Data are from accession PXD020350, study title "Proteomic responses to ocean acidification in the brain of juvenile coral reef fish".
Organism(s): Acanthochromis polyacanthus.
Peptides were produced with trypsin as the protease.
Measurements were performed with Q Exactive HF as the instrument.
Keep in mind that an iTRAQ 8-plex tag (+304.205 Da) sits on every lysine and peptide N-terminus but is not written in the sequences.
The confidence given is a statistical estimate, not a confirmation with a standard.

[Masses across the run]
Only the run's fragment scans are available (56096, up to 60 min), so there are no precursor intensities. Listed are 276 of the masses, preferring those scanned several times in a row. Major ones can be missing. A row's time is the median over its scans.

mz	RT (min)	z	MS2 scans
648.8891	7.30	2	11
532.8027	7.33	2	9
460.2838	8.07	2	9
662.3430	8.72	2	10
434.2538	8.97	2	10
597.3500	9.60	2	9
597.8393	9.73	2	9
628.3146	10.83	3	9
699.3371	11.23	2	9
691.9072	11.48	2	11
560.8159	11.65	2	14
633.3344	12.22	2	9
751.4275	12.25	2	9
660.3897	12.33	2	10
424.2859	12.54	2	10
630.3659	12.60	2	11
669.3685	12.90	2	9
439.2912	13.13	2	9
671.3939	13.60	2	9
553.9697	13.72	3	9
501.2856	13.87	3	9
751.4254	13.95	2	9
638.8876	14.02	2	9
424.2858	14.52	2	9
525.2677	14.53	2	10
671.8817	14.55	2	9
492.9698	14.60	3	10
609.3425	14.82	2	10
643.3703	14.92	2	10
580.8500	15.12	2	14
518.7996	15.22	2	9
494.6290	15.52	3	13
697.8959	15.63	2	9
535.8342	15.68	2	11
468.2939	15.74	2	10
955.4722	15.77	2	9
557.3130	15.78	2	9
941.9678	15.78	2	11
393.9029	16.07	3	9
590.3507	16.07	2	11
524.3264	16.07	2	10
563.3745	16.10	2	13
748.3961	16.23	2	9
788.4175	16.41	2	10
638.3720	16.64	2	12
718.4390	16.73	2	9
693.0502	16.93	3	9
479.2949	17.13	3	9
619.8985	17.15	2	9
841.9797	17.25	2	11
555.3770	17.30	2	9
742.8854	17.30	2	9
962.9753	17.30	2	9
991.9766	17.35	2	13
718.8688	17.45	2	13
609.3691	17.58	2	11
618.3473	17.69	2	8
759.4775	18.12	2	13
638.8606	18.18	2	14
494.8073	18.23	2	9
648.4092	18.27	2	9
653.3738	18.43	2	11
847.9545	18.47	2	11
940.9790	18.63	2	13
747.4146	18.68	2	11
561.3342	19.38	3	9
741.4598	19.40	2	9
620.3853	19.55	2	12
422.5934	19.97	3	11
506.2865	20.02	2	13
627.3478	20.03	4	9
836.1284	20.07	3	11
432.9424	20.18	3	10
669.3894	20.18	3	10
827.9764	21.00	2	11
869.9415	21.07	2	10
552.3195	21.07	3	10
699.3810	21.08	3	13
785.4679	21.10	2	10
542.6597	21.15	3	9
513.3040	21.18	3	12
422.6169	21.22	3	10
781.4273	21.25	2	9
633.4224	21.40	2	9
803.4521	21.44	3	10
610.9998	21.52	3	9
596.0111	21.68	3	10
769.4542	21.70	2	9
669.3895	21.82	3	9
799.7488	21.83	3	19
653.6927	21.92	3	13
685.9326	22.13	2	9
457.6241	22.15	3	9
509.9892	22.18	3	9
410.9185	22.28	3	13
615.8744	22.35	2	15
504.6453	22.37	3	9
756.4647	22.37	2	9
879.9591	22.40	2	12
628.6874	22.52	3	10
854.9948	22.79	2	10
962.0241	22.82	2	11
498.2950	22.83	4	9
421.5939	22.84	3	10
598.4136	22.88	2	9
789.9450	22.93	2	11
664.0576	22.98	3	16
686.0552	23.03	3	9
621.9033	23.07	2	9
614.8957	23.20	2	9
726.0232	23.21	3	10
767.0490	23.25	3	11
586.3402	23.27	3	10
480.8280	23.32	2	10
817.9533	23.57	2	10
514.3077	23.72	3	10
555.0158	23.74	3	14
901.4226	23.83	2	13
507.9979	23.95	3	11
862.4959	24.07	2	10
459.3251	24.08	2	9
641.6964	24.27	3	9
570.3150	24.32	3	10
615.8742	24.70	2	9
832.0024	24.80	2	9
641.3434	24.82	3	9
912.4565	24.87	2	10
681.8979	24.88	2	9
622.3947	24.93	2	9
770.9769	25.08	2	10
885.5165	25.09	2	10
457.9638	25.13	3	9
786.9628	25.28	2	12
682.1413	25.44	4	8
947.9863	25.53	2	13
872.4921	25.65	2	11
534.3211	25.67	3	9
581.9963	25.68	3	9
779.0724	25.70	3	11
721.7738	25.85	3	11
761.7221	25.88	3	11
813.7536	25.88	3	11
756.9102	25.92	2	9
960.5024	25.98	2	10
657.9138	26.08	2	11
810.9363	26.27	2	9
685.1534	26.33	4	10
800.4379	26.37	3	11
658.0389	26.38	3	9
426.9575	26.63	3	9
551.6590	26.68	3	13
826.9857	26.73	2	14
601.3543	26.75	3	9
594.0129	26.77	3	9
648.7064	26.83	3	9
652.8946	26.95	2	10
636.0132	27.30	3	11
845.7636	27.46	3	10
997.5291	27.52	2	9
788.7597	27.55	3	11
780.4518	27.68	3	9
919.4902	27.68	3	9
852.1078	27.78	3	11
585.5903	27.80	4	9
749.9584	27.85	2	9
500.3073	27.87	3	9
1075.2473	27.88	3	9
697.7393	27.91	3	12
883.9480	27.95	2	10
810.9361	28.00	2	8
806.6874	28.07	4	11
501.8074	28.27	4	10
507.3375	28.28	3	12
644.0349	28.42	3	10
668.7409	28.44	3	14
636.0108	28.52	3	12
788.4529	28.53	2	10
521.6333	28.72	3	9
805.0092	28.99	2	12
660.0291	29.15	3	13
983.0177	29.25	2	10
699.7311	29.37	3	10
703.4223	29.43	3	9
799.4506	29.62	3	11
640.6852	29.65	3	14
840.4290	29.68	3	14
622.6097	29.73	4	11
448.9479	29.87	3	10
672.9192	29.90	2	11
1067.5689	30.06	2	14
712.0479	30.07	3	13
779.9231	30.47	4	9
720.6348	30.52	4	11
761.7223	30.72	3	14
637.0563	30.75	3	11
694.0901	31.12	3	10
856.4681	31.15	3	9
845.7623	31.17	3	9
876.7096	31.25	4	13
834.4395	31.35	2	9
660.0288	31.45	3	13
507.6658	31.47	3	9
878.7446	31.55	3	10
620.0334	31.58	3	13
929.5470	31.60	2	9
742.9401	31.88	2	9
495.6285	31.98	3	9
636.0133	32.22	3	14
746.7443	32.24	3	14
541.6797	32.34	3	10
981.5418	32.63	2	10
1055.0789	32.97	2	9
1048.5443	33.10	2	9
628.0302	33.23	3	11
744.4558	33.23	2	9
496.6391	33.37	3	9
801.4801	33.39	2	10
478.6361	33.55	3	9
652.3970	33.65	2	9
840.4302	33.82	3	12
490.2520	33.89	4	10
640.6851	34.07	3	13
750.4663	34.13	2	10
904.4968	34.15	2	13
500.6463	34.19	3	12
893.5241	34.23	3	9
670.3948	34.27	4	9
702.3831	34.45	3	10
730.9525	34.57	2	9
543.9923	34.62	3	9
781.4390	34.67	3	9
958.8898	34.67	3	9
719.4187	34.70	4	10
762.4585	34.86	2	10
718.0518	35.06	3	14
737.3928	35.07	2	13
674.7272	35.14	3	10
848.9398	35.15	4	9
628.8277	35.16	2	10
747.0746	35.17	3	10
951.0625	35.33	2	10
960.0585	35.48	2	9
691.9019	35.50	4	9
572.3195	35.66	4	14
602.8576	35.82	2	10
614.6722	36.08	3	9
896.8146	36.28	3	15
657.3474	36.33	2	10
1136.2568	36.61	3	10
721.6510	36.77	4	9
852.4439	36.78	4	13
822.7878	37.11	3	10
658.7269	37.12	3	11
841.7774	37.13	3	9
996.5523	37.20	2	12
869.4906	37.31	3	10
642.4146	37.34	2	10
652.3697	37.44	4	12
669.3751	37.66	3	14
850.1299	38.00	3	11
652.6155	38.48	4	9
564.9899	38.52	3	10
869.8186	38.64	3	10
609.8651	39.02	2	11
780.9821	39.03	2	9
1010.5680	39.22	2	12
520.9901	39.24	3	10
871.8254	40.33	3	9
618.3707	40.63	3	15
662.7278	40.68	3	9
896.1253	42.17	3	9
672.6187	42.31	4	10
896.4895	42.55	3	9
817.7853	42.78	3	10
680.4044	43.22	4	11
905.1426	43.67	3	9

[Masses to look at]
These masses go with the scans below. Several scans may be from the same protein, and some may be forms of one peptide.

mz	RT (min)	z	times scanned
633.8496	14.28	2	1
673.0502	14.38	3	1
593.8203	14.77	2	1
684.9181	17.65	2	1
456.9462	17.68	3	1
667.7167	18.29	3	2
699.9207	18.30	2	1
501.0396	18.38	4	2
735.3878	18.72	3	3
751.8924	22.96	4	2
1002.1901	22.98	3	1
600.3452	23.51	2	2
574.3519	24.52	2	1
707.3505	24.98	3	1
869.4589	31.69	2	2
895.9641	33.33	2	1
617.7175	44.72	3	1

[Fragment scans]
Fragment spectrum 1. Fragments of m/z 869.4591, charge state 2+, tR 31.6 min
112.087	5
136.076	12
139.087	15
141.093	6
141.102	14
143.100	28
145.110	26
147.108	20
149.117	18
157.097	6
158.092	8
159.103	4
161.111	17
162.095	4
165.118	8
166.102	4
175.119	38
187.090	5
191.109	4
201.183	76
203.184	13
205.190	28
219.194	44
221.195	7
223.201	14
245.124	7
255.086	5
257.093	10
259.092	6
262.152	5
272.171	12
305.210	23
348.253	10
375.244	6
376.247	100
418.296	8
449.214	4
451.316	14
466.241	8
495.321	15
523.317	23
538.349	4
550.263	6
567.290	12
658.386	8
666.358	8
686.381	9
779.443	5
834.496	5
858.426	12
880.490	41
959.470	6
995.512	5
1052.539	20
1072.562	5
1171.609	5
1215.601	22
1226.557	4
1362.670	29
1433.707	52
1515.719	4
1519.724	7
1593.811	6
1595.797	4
Fragment matches: 112.087 = imm. R-17; 136.076 = imm. Y; 158.092 = y1-17; 175.119 = y1; 245.124 = y2-17; 262.152 = y2; 305.210 = tag ion; 348.253 = a1; 376.247 = b1; 449.214 = y4-17; 466.241 = y4; 495.321 = a2; 523.317 = b2; 550.263 = y5-17; 567.290 = y5; 658.386 = a3; 666.358 = y6; 686.381 = b3; 779.443 = y7; 858.426 = b5; 880.490 = y8; 959.470 = b6; 995.512 = y9; 1052.539 = y10; 1072.562 = b7; 1215.601 = y11; 1362.670 = y12
Peptide: AFYGDTLVTGFSR
Conf.: 0.99
Runners-up: none found

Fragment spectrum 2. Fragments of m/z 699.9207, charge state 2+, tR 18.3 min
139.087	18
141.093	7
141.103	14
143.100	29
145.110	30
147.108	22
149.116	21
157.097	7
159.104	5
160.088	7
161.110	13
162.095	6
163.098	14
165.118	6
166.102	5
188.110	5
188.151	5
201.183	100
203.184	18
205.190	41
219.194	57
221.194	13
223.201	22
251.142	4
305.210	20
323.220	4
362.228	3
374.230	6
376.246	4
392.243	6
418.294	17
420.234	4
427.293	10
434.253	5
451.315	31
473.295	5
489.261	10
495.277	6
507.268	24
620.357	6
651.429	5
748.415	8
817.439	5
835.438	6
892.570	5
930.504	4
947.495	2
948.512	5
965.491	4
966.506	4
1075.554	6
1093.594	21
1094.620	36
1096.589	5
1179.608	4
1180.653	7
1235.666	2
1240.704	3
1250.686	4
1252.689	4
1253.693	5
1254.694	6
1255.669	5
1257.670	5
Fragment matches: 305.210 = tag ion; 392.243 = b1; 451.315 = y1; 489.261 = b2-18; 507.268 = b2; 620.357 = b3; 651.429 = y3; 748.415 = b4; 817.439 = b5-18; 835.438 = b5; 892.570 = y5; 930.504 = b6-18; 948.512 = b6
Peptide: SDLQSLK
Conf.: 0.85
Runners-up: another sequence or form (0.15)

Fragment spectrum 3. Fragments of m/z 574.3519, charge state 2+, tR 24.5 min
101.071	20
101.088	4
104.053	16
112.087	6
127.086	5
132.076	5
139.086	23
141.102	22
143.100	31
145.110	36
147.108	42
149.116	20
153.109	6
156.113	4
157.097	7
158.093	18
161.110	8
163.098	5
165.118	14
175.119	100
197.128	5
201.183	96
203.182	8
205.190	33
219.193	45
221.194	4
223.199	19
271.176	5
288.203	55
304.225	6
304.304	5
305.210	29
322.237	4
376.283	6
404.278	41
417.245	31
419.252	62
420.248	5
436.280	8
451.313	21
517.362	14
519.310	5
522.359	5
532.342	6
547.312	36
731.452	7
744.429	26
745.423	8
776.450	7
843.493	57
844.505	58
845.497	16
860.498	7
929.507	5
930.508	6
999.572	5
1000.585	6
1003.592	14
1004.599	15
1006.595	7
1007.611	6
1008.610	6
Fragment matches: 112.087 = imm. R-17; 158.093 = y1-17; 175.119 = y1; 271.176 = y2-17; 288.203 = y2; 305.210 = tag ion; 376.283 = a1; 404.278 = b1; 417.245 = y3; 517.362 = b2; 731.452 = b4; 744.429 = y6; 860.498 = b5
Peptide: VLVDELR
Conf.: 0.95
Runners-up: none found

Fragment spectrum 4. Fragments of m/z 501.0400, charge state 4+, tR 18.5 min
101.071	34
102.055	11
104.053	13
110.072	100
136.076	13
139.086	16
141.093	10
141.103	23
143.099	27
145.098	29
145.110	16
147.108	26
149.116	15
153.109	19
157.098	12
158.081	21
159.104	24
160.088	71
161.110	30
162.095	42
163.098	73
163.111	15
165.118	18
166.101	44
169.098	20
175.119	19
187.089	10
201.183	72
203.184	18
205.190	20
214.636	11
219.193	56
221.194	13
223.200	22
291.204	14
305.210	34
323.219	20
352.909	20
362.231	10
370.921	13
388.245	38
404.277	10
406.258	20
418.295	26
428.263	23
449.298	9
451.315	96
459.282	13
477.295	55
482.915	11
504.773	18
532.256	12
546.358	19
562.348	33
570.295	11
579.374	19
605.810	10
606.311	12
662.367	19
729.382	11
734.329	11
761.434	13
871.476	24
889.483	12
Fragment matches: 101.071 = imm. Q; 102.055 = imm. E; 104.053 = imm. M; 110.072 = imm. H; 305.210 = tag ion; 406.258 = b1; 449.298 = a2; 451.315 = y1; 459.282 = b2-18; 477.295 = b2; 504.773 = b7(2+); 562.348 = y2-17; 570.295 = b8(2+); 579.374 = y2; 605.810 = b9(2+); 606.311 = b9(2+) 13C; 871.476 = b6
Peptide: TAPPAEHMAVLQK
Conf.: 0.99
Runners-up: none found

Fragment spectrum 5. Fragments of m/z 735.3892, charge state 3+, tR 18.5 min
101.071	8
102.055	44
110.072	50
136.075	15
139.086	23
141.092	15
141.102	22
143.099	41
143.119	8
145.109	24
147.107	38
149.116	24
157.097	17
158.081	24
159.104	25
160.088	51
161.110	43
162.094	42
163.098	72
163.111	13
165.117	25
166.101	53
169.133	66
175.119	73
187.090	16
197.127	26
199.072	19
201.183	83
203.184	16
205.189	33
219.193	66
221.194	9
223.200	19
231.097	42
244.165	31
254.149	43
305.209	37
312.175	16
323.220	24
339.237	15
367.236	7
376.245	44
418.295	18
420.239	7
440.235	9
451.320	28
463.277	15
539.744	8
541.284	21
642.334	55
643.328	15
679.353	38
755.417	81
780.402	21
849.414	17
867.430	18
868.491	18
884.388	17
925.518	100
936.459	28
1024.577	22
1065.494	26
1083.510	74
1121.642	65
Fragment matches: 101.071 = imm. Q; 102.055 = imm. E; 110.072 = imm. H; 175.119 = y1; 254.149 = int PVG; 312.175 = y2; 367.236 = int PVGI; 376.245 = b1; 440.235 = y3; 463.277 = b2; 541.284 = y4; 642.334 = y5; 679.353 = b4; 755.417 = y6; 780.402 = b5; 849.414 = b6-18; 867.430 = b6; 868.491 = y7; 925.518 = y8; 936.459 = b7-18; 1024.577 = y9; 1065.494 = b8-18; 1083.510 = b8; 1121.642 = y10
Peptide: ASSETSSEPVGILTTQHR
Conf.: 0.99
Runners-up: none found

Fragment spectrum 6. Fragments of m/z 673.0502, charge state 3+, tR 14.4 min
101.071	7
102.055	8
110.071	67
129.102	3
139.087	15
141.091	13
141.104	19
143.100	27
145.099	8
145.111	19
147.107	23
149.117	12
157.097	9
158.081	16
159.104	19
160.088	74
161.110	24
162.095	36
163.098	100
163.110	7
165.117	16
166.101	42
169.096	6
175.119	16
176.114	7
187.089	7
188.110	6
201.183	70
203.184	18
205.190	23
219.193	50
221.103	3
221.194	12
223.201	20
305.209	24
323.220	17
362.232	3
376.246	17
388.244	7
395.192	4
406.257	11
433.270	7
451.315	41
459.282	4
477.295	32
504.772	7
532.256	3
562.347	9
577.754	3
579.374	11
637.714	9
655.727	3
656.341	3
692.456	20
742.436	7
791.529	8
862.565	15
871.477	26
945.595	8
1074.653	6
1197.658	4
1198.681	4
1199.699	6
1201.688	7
Relative to scan 4, the neutral mass is about 16.00 Da heavier. Recurring here: that scan's b1, b2, b6, b7(2+), y1 and y2.
Fragment matches: 101.071 = imm. Q; 102.055 = imm. E; 110.071 = imm. H; 305.209 = tag ion; 395.192 = int PPAE; 406.257 = b1; 451.315 = y1; 459.282 = b2-18; 477.295 = b2; 504.772 = b7(2+); 562.347 = y2-17; 579.374 = y2; 692.456 = y3; 742.436 = b5; 791.529 = y4; 862.565 = y5; 871.477 = b6; 945.595 = y6-64
Peptide: TAPPAEHM[Oxidation]AVLQK
Conf.: 0.99
Runners-up: none found

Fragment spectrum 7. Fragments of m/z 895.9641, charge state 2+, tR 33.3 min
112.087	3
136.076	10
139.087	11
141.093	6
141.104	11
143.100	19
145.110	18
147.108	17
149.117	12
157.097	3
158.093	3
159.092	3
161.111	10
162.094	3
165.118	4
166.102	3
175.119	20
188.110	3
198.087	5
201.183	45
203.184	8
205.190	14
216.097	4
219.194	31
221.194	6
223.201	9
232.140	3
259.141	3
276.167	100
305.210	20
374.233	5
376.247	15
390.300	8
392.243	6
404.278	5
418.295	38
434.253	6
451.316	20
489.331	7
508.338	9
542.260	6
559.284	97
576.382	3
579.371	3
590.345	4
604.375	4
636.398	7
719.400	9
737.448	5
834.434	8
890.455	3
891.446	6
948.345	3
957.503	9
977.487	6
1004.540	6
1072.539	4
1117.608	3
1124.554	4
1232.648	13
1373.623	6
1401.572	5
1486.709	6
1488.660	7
Fragment matches: 112.087 = imm. R-17; 158.093 = y1-17; 159.092 = imm. W; 175.119 = y1; 259.141 = y2-17; 276.167 = y2; 305.210 = tag ion; 390.300 = a1; 418.295 = b1; 542.260 = y5-17; 559.284 = y5; 576.382 = a2; 604.375 = b2; 719.400 = b3; 834.434 = b4; 891.446 = b5; 957.503 = y9; 1004.540 = b6; 1072.539 = y10; 1117.608 = b7; 1232.648 = b8; 1373.623 = y12
Peptide: LWDDGIIDPADTR
Conf.: 0.99
Runners-up: none found

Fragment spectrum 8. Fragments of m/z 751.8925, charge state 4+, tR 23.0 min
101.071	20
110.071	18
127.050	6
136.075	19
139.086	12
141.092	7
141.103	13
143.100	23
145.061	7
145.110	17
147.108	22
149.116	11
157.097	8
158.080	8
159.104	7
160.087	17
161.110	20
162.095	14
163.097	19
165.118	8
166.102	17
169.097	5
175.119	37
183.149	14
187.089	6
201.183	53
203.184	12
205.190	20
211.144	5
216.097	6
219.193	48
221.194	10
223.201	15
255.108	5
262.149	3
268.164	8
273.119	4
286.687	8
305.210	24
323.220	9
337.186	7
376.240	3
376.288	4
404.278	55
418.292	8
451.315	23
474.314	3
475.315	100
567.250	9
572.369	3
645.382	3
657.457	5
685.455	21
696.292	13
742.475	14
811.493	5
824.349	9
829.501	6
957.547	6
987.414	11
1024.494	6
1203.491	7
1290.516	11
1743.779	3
Fragment matches: 101.071 = imm. Q; 136.075 = imm. Y; 175.119 = y1; 268.164 = int PIG; 273.119 = y2-17; 305.210 = tag ion; 376.288 = a1; 404.278 = b1; 475.315 = b2; 567.250 = y4; 572.369 = b3; 645.382 = int PDK; 657.457 = a4; 685.455 = b4; 696.292 = y5; 742.475 = b5; 811.493 = b6-18; 824.349 = y6; 829.501 = b6; 987.414 = y7; 1024.494 = y14(2+); 1203.491 = y9; 1290.516 = y10
Peptide: VAPIGSQPDKLSSEYQENYDR
Conf.: 0.99
Runners-up: none found

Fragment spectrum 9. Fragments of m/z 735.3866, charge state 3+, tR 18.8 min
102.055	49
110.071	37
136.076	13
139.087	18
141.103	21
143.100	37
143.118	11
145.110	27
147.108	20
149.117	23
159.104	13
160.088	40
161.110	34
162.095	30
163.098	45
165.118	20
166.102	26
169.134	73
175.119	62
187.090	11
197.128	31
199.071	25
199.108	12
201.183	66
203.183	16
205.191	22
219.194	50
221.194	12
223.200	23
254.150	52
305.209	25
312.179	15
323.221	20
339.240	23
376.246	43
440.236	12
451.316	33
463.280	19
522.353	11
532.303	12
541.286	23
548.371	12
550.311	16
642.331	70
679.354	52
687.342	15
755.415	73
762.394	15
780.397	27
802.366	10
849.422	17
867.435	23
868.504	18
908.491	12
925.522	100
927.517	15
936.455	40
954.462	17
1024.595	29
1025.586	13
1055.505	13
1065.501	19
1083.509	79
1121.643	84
Same precursor as scan 5 and at about the same time. Shared peaks include that scan's y3, y4, y5, y6, y7, y8, y9 and y10.
Fragment matches: 102.055 = imm. E; 110.071 = imm. H; 169.134 = int PV-28; 175.119 = y1; 197.128 = int PV; 254.150 = int PVG; 312.179 = y2; 376.246 = b1; 440.236 = y3; 463.280 = b2; 532.303 = b3-18; 541.286 = y4; 550.311 = b3; 642.331 = y5; 679.354 = b4; 755.415 = y6; 762.394 = b5-18; 780.397 = b5; 849.422 = b6-18; 867.435 = b6; 868.504 = y7; 908.491 = y8-17; 925.522 = y8; 936.455 = b7-18; 954.462 = b7; 1024.595 = y9; 1065.501 = b8-18; 1083.509 = b8; 1121.643 = y10
Peptide: ASSETSSEPVGILTTQHR
Conf.: 0.99
Runners-up: none found

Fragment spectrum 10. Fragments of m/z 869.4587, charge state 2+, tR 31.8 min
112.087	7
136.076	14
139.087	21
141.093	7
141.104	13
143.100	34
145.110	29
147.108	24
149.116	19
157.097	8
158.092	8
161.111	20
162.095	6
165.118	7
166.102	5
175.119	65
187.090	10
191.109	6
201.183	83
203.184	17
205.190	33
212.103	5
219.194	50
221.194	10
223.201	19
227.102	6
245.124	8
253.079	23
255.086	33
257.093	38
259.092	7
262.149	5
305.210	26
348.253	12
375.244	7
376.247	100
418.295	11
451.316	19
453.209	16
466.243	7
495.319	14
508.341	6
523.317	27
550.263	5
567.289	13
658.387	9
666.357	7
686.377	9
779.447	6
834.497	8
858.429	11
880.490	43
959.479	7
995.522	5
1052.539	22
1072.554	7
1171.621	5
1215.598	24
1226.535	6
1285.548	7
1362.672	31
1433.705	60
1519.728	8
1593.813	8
The same precursor as scan 1 and at about the same time. The peaks in common include that scan's y5, y6, y7, y8, y9, y10, y11 and y12.
Fragment matches: 112.087 = imm. R-17; 136.076 = imm. Y; 158.092 = y1-17; 175.119 = y1; 245.124 = y2-17; 262.149 = y2; 348.253 = a1; 376.247 = b1; 466.243 = y4; 495.319 = a2; 523.317 = b2; 550.263 = y5-17; 567.289 = y5; 658.387 = a3; 666.357 = y6; 686.377 = b3; 779.447 = y7; 858.429 = b5; 880.490 = y8; 959.479 = b6; 995.522 = y9; 1052.539 = y10; 1072.554 = b7; 1171.621 = b8; 1215.598 = y11; 1362.672 = y12
Peptide: AFYGDTLVTGFSR
Conf.: 0.99
Runners-up: none found

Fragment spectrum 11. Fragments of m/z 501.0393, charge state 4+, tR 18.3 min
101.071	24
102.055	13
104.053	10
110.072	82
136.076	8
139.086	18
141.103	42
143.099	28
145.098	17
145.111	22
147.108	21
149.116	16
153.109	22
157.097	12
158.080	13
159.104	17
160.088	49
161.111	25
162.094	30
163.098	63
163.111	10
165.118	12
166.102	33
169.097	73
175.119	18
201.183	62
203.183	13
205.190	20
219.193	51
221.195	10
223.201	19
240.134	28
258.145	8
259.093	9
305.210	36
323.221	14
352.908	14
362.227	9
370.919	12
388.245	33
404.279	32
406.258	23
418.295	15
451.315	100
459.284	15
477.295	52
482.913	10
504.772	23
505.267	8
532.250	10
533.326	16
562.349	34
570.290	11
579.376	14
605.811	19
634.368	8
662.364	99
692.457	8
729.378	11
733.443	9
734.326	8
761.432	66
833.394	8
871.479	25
The same precursor as scan 4 and at about the same time. Recurring here: scan 4's b1, b2, b6, b7(2+), b8(2+), b9(2+), y1 and y2.
Fragment matches: 101.071 = imm. Q; 102.055 = imm. E; 104.053 = imm. M; 110.072 = imm. H; 305.210 = tag ion; 406.258 = b1; 451.315 = y1; 459.284 = b2-18; 477.295 = b2; 504.772 = b7(2+); 532.250 = int PPAEH; 562.349 = y2-17; 570.290 = b8(2+); 579.376 = y2; 605.811 = b9(2+); 692.457 = y3; 871.479 = b6
Peptide: TAPPAEHMAVLQK
Conf.: 0.99
Runners-up: none found

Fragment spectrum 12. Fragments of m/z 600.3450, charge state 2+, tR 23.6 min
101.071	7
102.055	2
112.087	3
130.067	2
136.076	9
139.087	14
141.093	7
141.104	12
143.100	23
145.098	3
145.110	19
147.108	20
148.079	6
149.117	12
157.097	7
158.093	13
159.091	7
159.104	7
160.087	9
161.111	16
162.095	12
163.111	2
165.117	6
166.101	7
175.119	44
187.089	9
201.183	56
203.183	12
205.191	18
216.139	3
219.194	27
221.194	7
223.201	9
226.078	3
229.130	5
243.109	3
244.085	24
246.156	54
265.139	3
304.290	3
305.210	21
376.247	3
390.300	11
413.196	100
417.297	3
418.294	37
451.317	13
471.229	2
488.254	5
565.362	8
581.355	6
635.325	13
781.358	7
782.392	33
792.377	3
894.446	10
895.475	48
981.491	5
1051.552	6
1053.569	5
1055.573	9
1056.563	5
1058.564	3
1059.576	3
Fragment matches: 101.071 = imm. Q; 112.087 = imm. R-17; 158.093 = y1-17; 175.119 = y1; 229.130 = y2-17; 246.156 = y2; 305.210 = tag ion; 390.300 = a1; 418.294 = b1; 471.229 = y4-17; 488.254 = y4; 565.362 = b2; 635.325 = y5; 782.392 = y6
Peptide: IFFNQAR
Conf.: 0.99
Runners-up: none found

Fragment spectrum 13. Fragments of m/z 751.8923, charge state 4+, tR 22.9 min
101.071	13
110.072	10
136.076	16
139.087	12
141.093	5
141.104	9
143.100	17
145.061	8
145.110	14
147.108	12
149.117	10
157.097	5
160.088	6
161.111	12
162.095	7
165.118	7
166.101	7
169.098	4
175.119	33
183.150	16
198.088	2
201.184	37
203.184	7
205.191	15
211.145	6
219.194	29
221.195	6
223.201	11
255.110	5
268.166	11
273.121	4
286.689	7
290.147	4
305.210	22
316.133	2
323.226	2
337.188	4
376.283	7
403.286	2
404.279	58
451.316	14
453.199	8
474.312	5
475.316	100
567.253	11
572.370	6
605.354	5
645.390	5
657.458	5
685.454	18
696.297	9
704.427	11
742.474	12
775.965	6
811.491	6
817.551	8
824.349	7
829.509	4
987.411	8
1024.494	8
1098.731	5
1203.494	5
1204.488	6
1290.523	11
Same precursor as scan 8 and at about the same time. The peaks in common include that scan's y1, y4, y5, y6, y7, y9, y10 and y14(2+).
Fragment matches: 101.071 = imm. Q; 136.076 = imm. Y; 141.104 = int AP-28; 145.061 = int GS; 169.098 = int AP; 175.119 = y1; 183.150 = int PI-28; 211.145 = int PI; 268.166 = int PIG; 273.121 = y2-17; 290.147 = y2; 305.210 = tag ion; 376.283 = a1; 404.279 = b1; 475.316 = b2; 567.253 = y4; 572.370 = b3; 645.390 = int PDK; 657.458 = a4; 685.454 = b4; 696.297 = y5; 742.474 = b5; 811.491 = b6-18; 824.349 = y6; 829.509 = b6; 987.411 = y7; 1024.494 = y14(2+); 1203.494 = y9; 1204.488 = y9 13C; 1290.523 = y10
Peptide: VAPIGSQPDKLSSEYQENYDR
Conf.: 0.99
Runners-up: none found

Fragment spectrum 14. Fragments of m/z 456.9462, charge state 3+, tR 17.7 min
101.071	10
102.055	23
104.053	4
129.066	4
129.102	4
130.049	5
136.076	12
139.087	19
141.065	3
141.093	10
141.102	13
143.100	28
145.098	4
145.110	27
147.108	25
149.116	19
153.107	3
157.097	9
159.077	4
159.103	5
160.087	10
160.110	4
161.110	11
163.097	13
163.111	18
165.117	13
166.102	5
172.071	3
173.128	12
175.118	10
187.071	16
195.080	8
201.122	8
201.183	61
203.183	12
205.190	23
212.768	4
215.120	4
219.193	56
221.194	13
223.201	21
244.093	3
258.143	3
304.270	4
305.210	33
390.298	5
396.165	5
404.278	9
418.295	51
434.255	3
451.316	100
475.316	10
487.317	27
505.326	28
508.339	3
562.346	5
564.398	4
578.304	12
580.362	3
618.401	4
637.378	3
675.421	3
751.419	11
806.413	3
Fragment matches: 102.055 = imm. E; 172.071 = int GGG; 244.093 = int GGE; 258.143 = int SLG; 305.210 = tag ion; 390.298 = a1; 418.295 = b1; 451.316 = y1; 487.317 = b2-18; 505.326 = b2; 562.346 = y2-18; 580.362 = y2; 637.378 = y3; 751.419 = y5
Peptide: ISLGGGEK
Conf.: 0.99
Runners-up: none found

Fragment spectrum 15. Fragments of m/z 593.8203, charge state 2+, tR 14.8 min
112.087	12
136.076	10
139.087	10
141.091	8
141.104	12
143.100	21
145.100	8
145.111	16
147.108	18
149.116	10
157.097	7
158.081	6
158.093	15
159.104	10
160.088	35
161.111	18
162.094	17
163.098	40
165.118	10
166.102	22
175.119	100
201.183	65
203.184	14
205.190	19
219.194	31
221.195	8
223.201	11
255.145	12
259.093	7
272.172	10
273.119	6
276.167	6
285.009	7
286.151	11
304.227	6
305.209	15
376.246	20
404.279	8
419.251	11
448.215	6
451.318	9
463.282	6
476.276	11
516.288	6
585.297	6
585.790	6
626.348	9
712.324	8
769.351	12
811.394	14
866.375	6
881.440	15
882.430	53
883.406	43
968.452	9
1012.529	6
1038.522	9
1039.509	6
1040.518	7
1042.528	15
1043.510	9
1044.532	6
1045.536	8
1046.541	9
Fragment matches: 112.087 = imm. R-17; 136.076 = imm. Y; 158.093 = y1-17; 175.119 = y1; 273.119 = y2-17; 376.246 = b1; 448.215 = y4; 463.282 = b2; 626.348 = b3; 811.394 = y7; 1012.529 = b7
Peptide: ASYISADR
Conf.: 0.99
Runners-up: none found

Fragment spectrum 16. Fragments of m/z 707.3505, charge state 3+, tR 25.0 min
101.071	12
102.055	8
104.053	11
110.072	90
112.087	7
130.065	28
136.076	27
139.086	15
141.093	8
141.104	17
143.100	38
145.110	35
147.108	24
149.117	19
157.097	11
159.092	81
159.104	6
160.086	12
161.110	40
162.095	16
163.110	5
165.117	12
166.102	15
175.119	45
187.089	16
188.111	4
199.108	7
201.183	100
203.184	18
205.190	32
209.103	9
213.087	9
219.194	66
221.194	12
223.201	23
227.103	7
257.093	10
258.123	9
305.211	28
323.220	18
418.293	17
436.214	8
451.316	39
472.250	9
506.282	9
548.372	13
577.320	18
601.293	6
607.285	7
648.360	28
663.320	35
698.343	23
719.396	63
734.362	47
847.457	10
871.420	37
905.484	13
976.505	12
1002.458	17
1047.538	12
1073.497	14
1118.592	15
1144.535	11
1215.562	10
Fragment matches: 101.071 = imm. Q; 104.053 = imm. M; 110.072 = imm. H; 112.087 = imm. R-17; 159.092 = imm. W; 175.119 = y1; 209.103 = int HA; 258.123 = int AW; 305.211 = tag ion; 436.214 = y8(2+); 506.282 = b2; 577.320 = b3; 648.360 = b4; 663.320 = y6; 719.396 = b5; 734.362 = y7; 871.420 = y8; 905.484 = b6; 976.505 = b7; 1002.458 = y9; 1047.538 = b8; 1073.497 = y10; 1118.592 = b9; 1144.535 = y11; 1215.562 = y12
Peptide: SNAAAWAAAMHAGTQAMR
Conf.: 0.99
Runners-up: none found

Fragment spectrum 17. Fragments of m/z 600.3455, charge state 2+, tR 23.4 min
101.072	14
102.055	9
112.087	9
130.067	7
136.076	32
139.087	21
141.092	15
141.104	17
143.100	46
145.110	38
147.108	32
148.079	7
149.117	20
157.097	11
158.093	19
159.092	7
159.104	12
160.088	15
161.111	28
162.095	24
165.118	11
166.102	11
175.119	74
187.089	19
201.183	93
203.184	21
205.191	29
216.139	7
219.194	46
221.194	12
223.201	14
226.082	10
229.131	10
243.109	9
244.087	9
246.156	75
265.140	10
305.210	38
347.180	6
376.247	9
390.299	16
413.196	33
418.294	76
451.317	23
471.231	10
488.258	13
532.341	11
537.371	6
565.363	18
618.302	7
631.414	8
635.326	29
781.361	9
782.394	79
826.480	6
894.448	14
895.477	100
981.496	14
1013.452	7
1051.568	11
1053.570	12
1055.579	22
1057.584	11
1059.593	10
The same precursor as scan 12 and at about the same time. Shared peaks include that scan's b1, b2, y1, y2, y4, y5 and y6.
Fragment matches: 101.072 = imm. Q; 112.087 = imm. R-17; 158.093 = y1-17; 175.119 = y1; 229.131 = y2-17; 246.156 = y2; 305.210 = tag ion; 390.299 = a1; 418.294 = b1; 471.231 = y4-17; 488.258 = y4; 537.371 = a2; 565.363 = b2; 618.302 = y5-17; 635.326 = y5; 782.394 = y6; 826.480 = b4
Peptide: IFFNQAR
Conf.: 0.99
Runners-up: none found

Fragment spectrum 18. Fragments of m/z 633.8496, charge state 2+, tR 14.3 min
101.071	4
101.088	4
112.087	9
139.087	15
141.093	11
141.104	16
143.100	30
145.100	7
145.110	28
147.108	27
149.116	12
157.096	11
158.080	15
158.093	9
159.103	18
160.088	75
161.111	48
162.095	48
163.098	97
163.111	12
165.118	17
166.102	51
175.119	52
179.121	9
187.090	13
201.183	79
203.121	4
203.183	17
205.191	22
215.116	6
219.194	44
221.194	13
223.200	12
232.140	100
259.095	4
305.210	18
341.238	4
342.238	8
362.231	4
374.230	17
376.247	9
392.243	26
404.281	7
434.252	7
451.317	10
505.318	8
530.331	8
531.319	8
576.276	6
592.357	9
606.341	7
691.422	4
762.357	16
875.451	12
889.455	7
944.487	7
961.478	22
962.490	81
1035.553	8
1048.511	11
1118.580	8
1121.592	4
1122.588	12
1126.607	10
Fragment matches: 112.087 = imm. R-17; 158.093 = y1-17; 175.119 = y1; 215.116 = y2-17; 232.140 = y2; 305.210 = tag ion; 392.243 = b1; 505.318 = b2; 576.276 = y6; 592.357 = b3; 691.422 = b4; 762.357 = y8; 875.451 = y9; 1035.553 = b8
Peptide: SISVATGDGR
Conf.: 0.99
Runners-up: none found

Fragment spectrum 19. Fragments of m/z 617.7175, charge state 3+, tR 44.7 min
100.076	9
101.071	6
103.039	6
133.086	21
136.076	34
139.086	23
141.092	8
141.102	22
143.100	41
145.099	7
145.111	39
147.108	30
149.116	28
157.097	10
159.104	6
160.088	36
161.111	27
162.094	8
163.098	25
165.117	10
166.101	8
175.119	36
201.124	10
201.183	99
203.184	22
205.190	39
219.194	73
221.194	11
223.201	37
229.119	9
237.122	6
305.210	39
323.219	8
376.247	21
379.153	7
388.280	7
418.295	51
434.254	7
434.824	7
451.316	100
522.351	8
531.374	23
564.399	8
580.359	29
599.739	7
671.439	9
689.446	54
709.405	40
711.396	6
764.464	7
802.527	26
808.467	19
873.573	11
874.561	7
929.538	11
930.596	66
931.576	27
Fragment matches: 305.210 = tag ion; 418.295 = b1; 451.316 = y1; 531.374 = b2; 580.359 = y2; 671.439 = b4-18; 689.446 = b4; 709.405 = y3; 802.527 = b5; 808.467 = y4; 873.573 = b6; 930.596 = b7
Peptide: LLSALAGLVEEK
Conf.: 0.99
Runners-up: none found

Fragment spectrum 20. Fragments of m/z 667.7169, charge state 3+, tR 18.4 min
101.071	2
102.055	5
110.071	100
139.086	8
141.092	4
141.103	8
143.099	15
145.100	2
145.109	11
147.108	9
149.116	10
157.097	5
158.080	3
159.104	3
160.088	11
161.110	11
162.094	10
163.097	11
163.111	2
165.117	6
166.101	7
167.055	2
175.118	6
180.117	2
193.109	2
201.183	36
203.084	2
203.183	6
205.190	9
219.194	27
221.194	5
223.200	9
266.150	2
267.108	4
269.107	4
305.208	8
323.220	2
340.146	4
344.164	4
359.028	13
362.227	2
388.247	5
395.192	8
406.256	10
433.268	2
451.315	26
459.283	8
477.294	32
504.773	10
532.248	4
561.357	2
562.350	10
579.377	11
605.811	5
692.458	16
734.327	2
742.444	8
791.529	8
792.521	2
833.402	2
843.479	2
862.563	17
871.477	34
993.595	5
Same neutral mass as scan 11, at another charge and at about the same time. The peaks in common include scan 11's b1, b2, b6, b7(2+), b9(2+), y1, y2 and y3.
Fragment matches: 101.071 = imm. Q; 102.055 = imm. E; 110.071 = imm. H; 203.084 = int MA; 266.150 = int APP; 267.108 = int EH; 269.107 = int HM; 395.192 = int PPAE; 406.256 = b1; 451.315 = y1; 459.283 = b2-18; 477.294 = b2; 504.773 = b7(2+); 532.248 = int PPAEH; 562.350 = y2-17; 579.377 = y2; 605.811 = b9(2+); 692.458 = y3; 742.444 = b5; 791.529 = y4; 843.479 = a6; 862.563 = y5; 871.477 = b6; 993.595 = y6
Peptide: TAPPAEHMAVLQK
Conf.: 0.99
Runners-up: none found

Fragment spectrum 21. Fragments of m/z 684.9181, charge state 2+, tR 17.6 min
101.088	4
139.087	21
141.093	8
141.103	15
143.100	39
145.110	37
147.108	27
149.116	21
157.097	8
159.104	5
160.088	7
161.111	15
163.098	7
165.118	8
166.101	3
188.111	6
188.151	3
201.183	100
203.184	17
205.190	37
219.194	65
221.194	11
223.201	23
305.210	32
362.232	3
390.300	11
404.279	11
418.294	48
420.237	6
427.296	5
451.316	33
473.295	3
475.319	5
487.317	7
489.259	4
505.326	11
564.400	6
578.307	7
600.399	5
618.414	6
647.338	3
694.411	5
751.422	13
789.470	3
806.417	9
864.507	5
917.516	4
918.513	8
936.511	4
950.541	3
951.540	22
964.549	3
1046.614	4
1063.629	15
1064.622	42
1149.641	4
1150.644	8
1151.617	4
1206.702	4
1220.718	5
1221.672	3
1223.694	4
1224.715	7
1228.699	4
Same neutral mass as scan 14, in a different charge state and at about the same time. Shared peaks include scan 14's b1, b2, y1 and y5.
Fragment matches: 305.210 = tag ion; 390.300 = a1; 418.294 = b1; 451.316 = y1; 487.317 = b2-18; 505.326 = b2; 600.399 = b3-18; 618.414 = b3; 694.411 = y4; 751.422 = y5; 789.470 = b6; 864.507 = y6; 918.513 = b7; 951.540 = y7
Peptide: ISLGGGEK
Conf.: 0.99
Runners-up: none found

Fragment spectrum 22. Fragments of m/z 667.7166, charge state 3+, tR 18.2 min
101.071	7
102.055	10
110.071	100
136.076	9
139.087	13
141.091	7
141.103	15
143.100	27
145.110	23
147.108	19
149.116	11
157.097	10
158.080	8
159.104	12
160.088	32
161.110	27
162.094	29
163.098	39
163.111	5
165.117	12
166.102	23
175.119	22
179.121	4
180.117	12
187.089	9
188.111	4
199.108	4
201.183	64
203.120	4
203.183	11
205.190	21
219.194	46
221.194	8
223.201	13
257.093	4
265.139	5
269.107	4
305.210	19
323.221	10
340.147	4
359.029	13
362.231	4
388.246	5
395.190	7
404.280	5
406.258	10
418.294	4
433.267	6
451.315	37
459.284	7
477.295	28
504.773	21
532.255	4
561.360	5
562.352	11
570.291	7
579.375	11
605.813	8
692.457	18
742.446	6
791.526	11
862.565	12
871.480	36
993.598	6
The same neutral mass as scan 11, at another charge and at about the same time. Recurring here: that scan's b2, b6, b7(2+), b8(2+), b9(2+), y1, y2 and y3.
Fragment matches: 101.071 = imm. Q; 102.055 = imm. E; 110.071 = imm. H; 305.210 = tag ion; 395.190 = int PPAE; 406.258 = b1; 451.315 = y1; 459.284 = b2-18; 477.295 = b2; 504.773 = b7(2+); 561.360 = y2-18; 562.352 = y2-17; 570.291 = b8(2+); 579.375 = y2; 605.813 = b9(2+); 692.457 = y3; 742.446 = b5; 791.526 = y4; 862.565 = y5; 871.480 = b6; 993.598 = y6
Peptide: TAPPAEHMAVLQK
Conf.: 0.99
Runners-up: none found

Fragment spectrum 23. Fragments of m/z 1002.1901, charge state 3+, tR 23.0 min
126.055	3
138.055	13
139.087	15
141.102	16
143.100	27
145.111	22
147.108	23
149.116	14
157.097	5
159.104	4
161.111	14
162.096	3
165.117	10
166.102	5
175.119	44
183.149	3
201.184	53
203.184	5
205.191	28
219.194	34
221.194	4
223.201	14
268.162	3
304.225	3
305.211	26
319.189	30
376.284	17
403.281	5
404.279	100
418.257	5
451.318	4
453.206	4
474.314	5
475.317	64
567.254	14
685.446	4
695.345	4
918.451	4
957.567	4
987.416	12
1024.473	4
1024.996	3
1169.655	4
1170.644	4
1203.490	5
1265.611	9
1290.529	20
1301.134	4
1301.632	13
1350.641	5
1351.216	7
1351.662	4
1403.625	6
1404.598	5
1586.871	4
The same neutral mass as scan 8, at another charge and at about the same time. Shared peaks include scan 8's b1, b2, b4, y1, y4, y7, y9 and y10.
Fragment matches: 175.119 = y1; 305.211 = tag ion; 376.284 = a1; 404.279 = b1; 453.206 = y3; 475.317 = b2; 567.254 = y4; 685.446 = b4; 918.451 = y12(2+); 957.567 = b7; 987.416 = y7; 1169.655 = b9; 1203.490 = y9; 1265.611 = y19(2+); 1290.529 = y10; 1301.134 = y20(2+); 1403.625 = y11
Peptide: VAPIGSQPDKLSSEYQENYDR
Conf.: 0.99
Runners-up: none found

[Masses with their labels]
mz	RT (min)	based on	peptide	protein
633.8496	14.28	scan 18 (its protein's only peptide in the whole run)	SISVATGDGR	Low density lipoprotein receptor-related protein 8, apolipoprotein e receptor (A0A3Q1G9K9) (rests on one peptide)
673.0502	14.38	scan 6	TAPPAEHM[Oxidation]AVLQK	Triokinase/FMN cyclase (A0A3Q1GJM6)
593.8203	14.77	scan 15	ASYISADR	Triokinase/FMN cyclase (A0A3Q1GJM6)
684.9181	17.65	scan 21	ISLGGGEK	Methylcrotonoyl-CoA carboxylase beta chain, mitochondrial (A0A3Q1F421)
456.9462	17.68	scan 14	ISLGGGEK	Methylcrotonoyl-CoA carboxylase beta chain, mitochondrial (A0A3Q1F421)
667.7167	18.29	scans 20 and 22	TAPPAEHMAVLQK	Triokinase/FMN cyclase (A0A3Q1GJM6)
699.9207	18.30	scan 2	SDLQSLK	Triokinase/FMN cyclase (A0A3Q1GJM6)
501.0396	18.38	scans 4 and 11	TAPPAEHMAVLQK	Triokinase/FMN cyclase (A0A3Q1GJM6)
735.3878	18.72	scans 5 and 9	ASSETSSEPVGILTTQHR	Carnitine O-acetyltransferase (A0A3Q1G810)
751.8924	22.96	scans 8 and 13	VAPIGSQPDKLSSEYQENYDR	Methylcrotonoyl-CoA carboxylase beta chain, mitochondrial (A0A3Q1F421)
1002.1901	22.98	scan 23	VAPIGSQPDKLSSEYQENYDR	Methylcrotonoyl-CoA carboxylase beta chain, mitochondrial (A0A3Q1F421)
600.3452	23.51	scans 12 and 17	IFFNQAR	Methylcrotonoyl-CoA carboxylase beta chain, mitochondrial (A0A3Q1F421)
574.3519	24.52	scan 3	VLVDELR	Methylcrotonoyl-CoA carboxylase beta chain, mitochondrial (A0A3Q1F421)
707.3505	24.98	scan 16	SNAAAWAAAMHAGTQAMR	Triokinase/FMN cyclase (A0A3Q1GJM6)
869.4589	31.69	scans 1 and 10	AFYGDTLVTGFSR	Methylcrotonoyl-CoA carboxylase beta chain, mitochondrial (A0A3Q1F421)
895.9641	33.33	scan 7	LWDDGIIDPADTR	Methylcrotonoyl-CoA carboxylase beta chain, mitochondrial (A0A3Q1F421)
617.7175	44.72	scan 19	LLSALAGLVEEK	Triokinase/FMN cyclase (A0A3Q1GJM6)

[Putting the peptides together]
- Scans 1, 3, 7, 8, 10, 12, 13, 14, 17, 21 and 23: 6 peptides of Methylcrotonoyl-CoA carboxylase beta chain, mitochondrial (A0A3Q1F421). These scans cover residues 29-49, 52-58, 64-71, 195-201, 350-362 and 527-539 of its 564 residues.
- Scans 2, 4, 6, 11, 15, 16, 19, 20 and 22: 5 peptides of Triokinase/FMN cyclase (A0A3Q1GJM6). These scans cover residues 41-47, 432-443, 468-485, 513-525 and 547-554 of its 580 residues.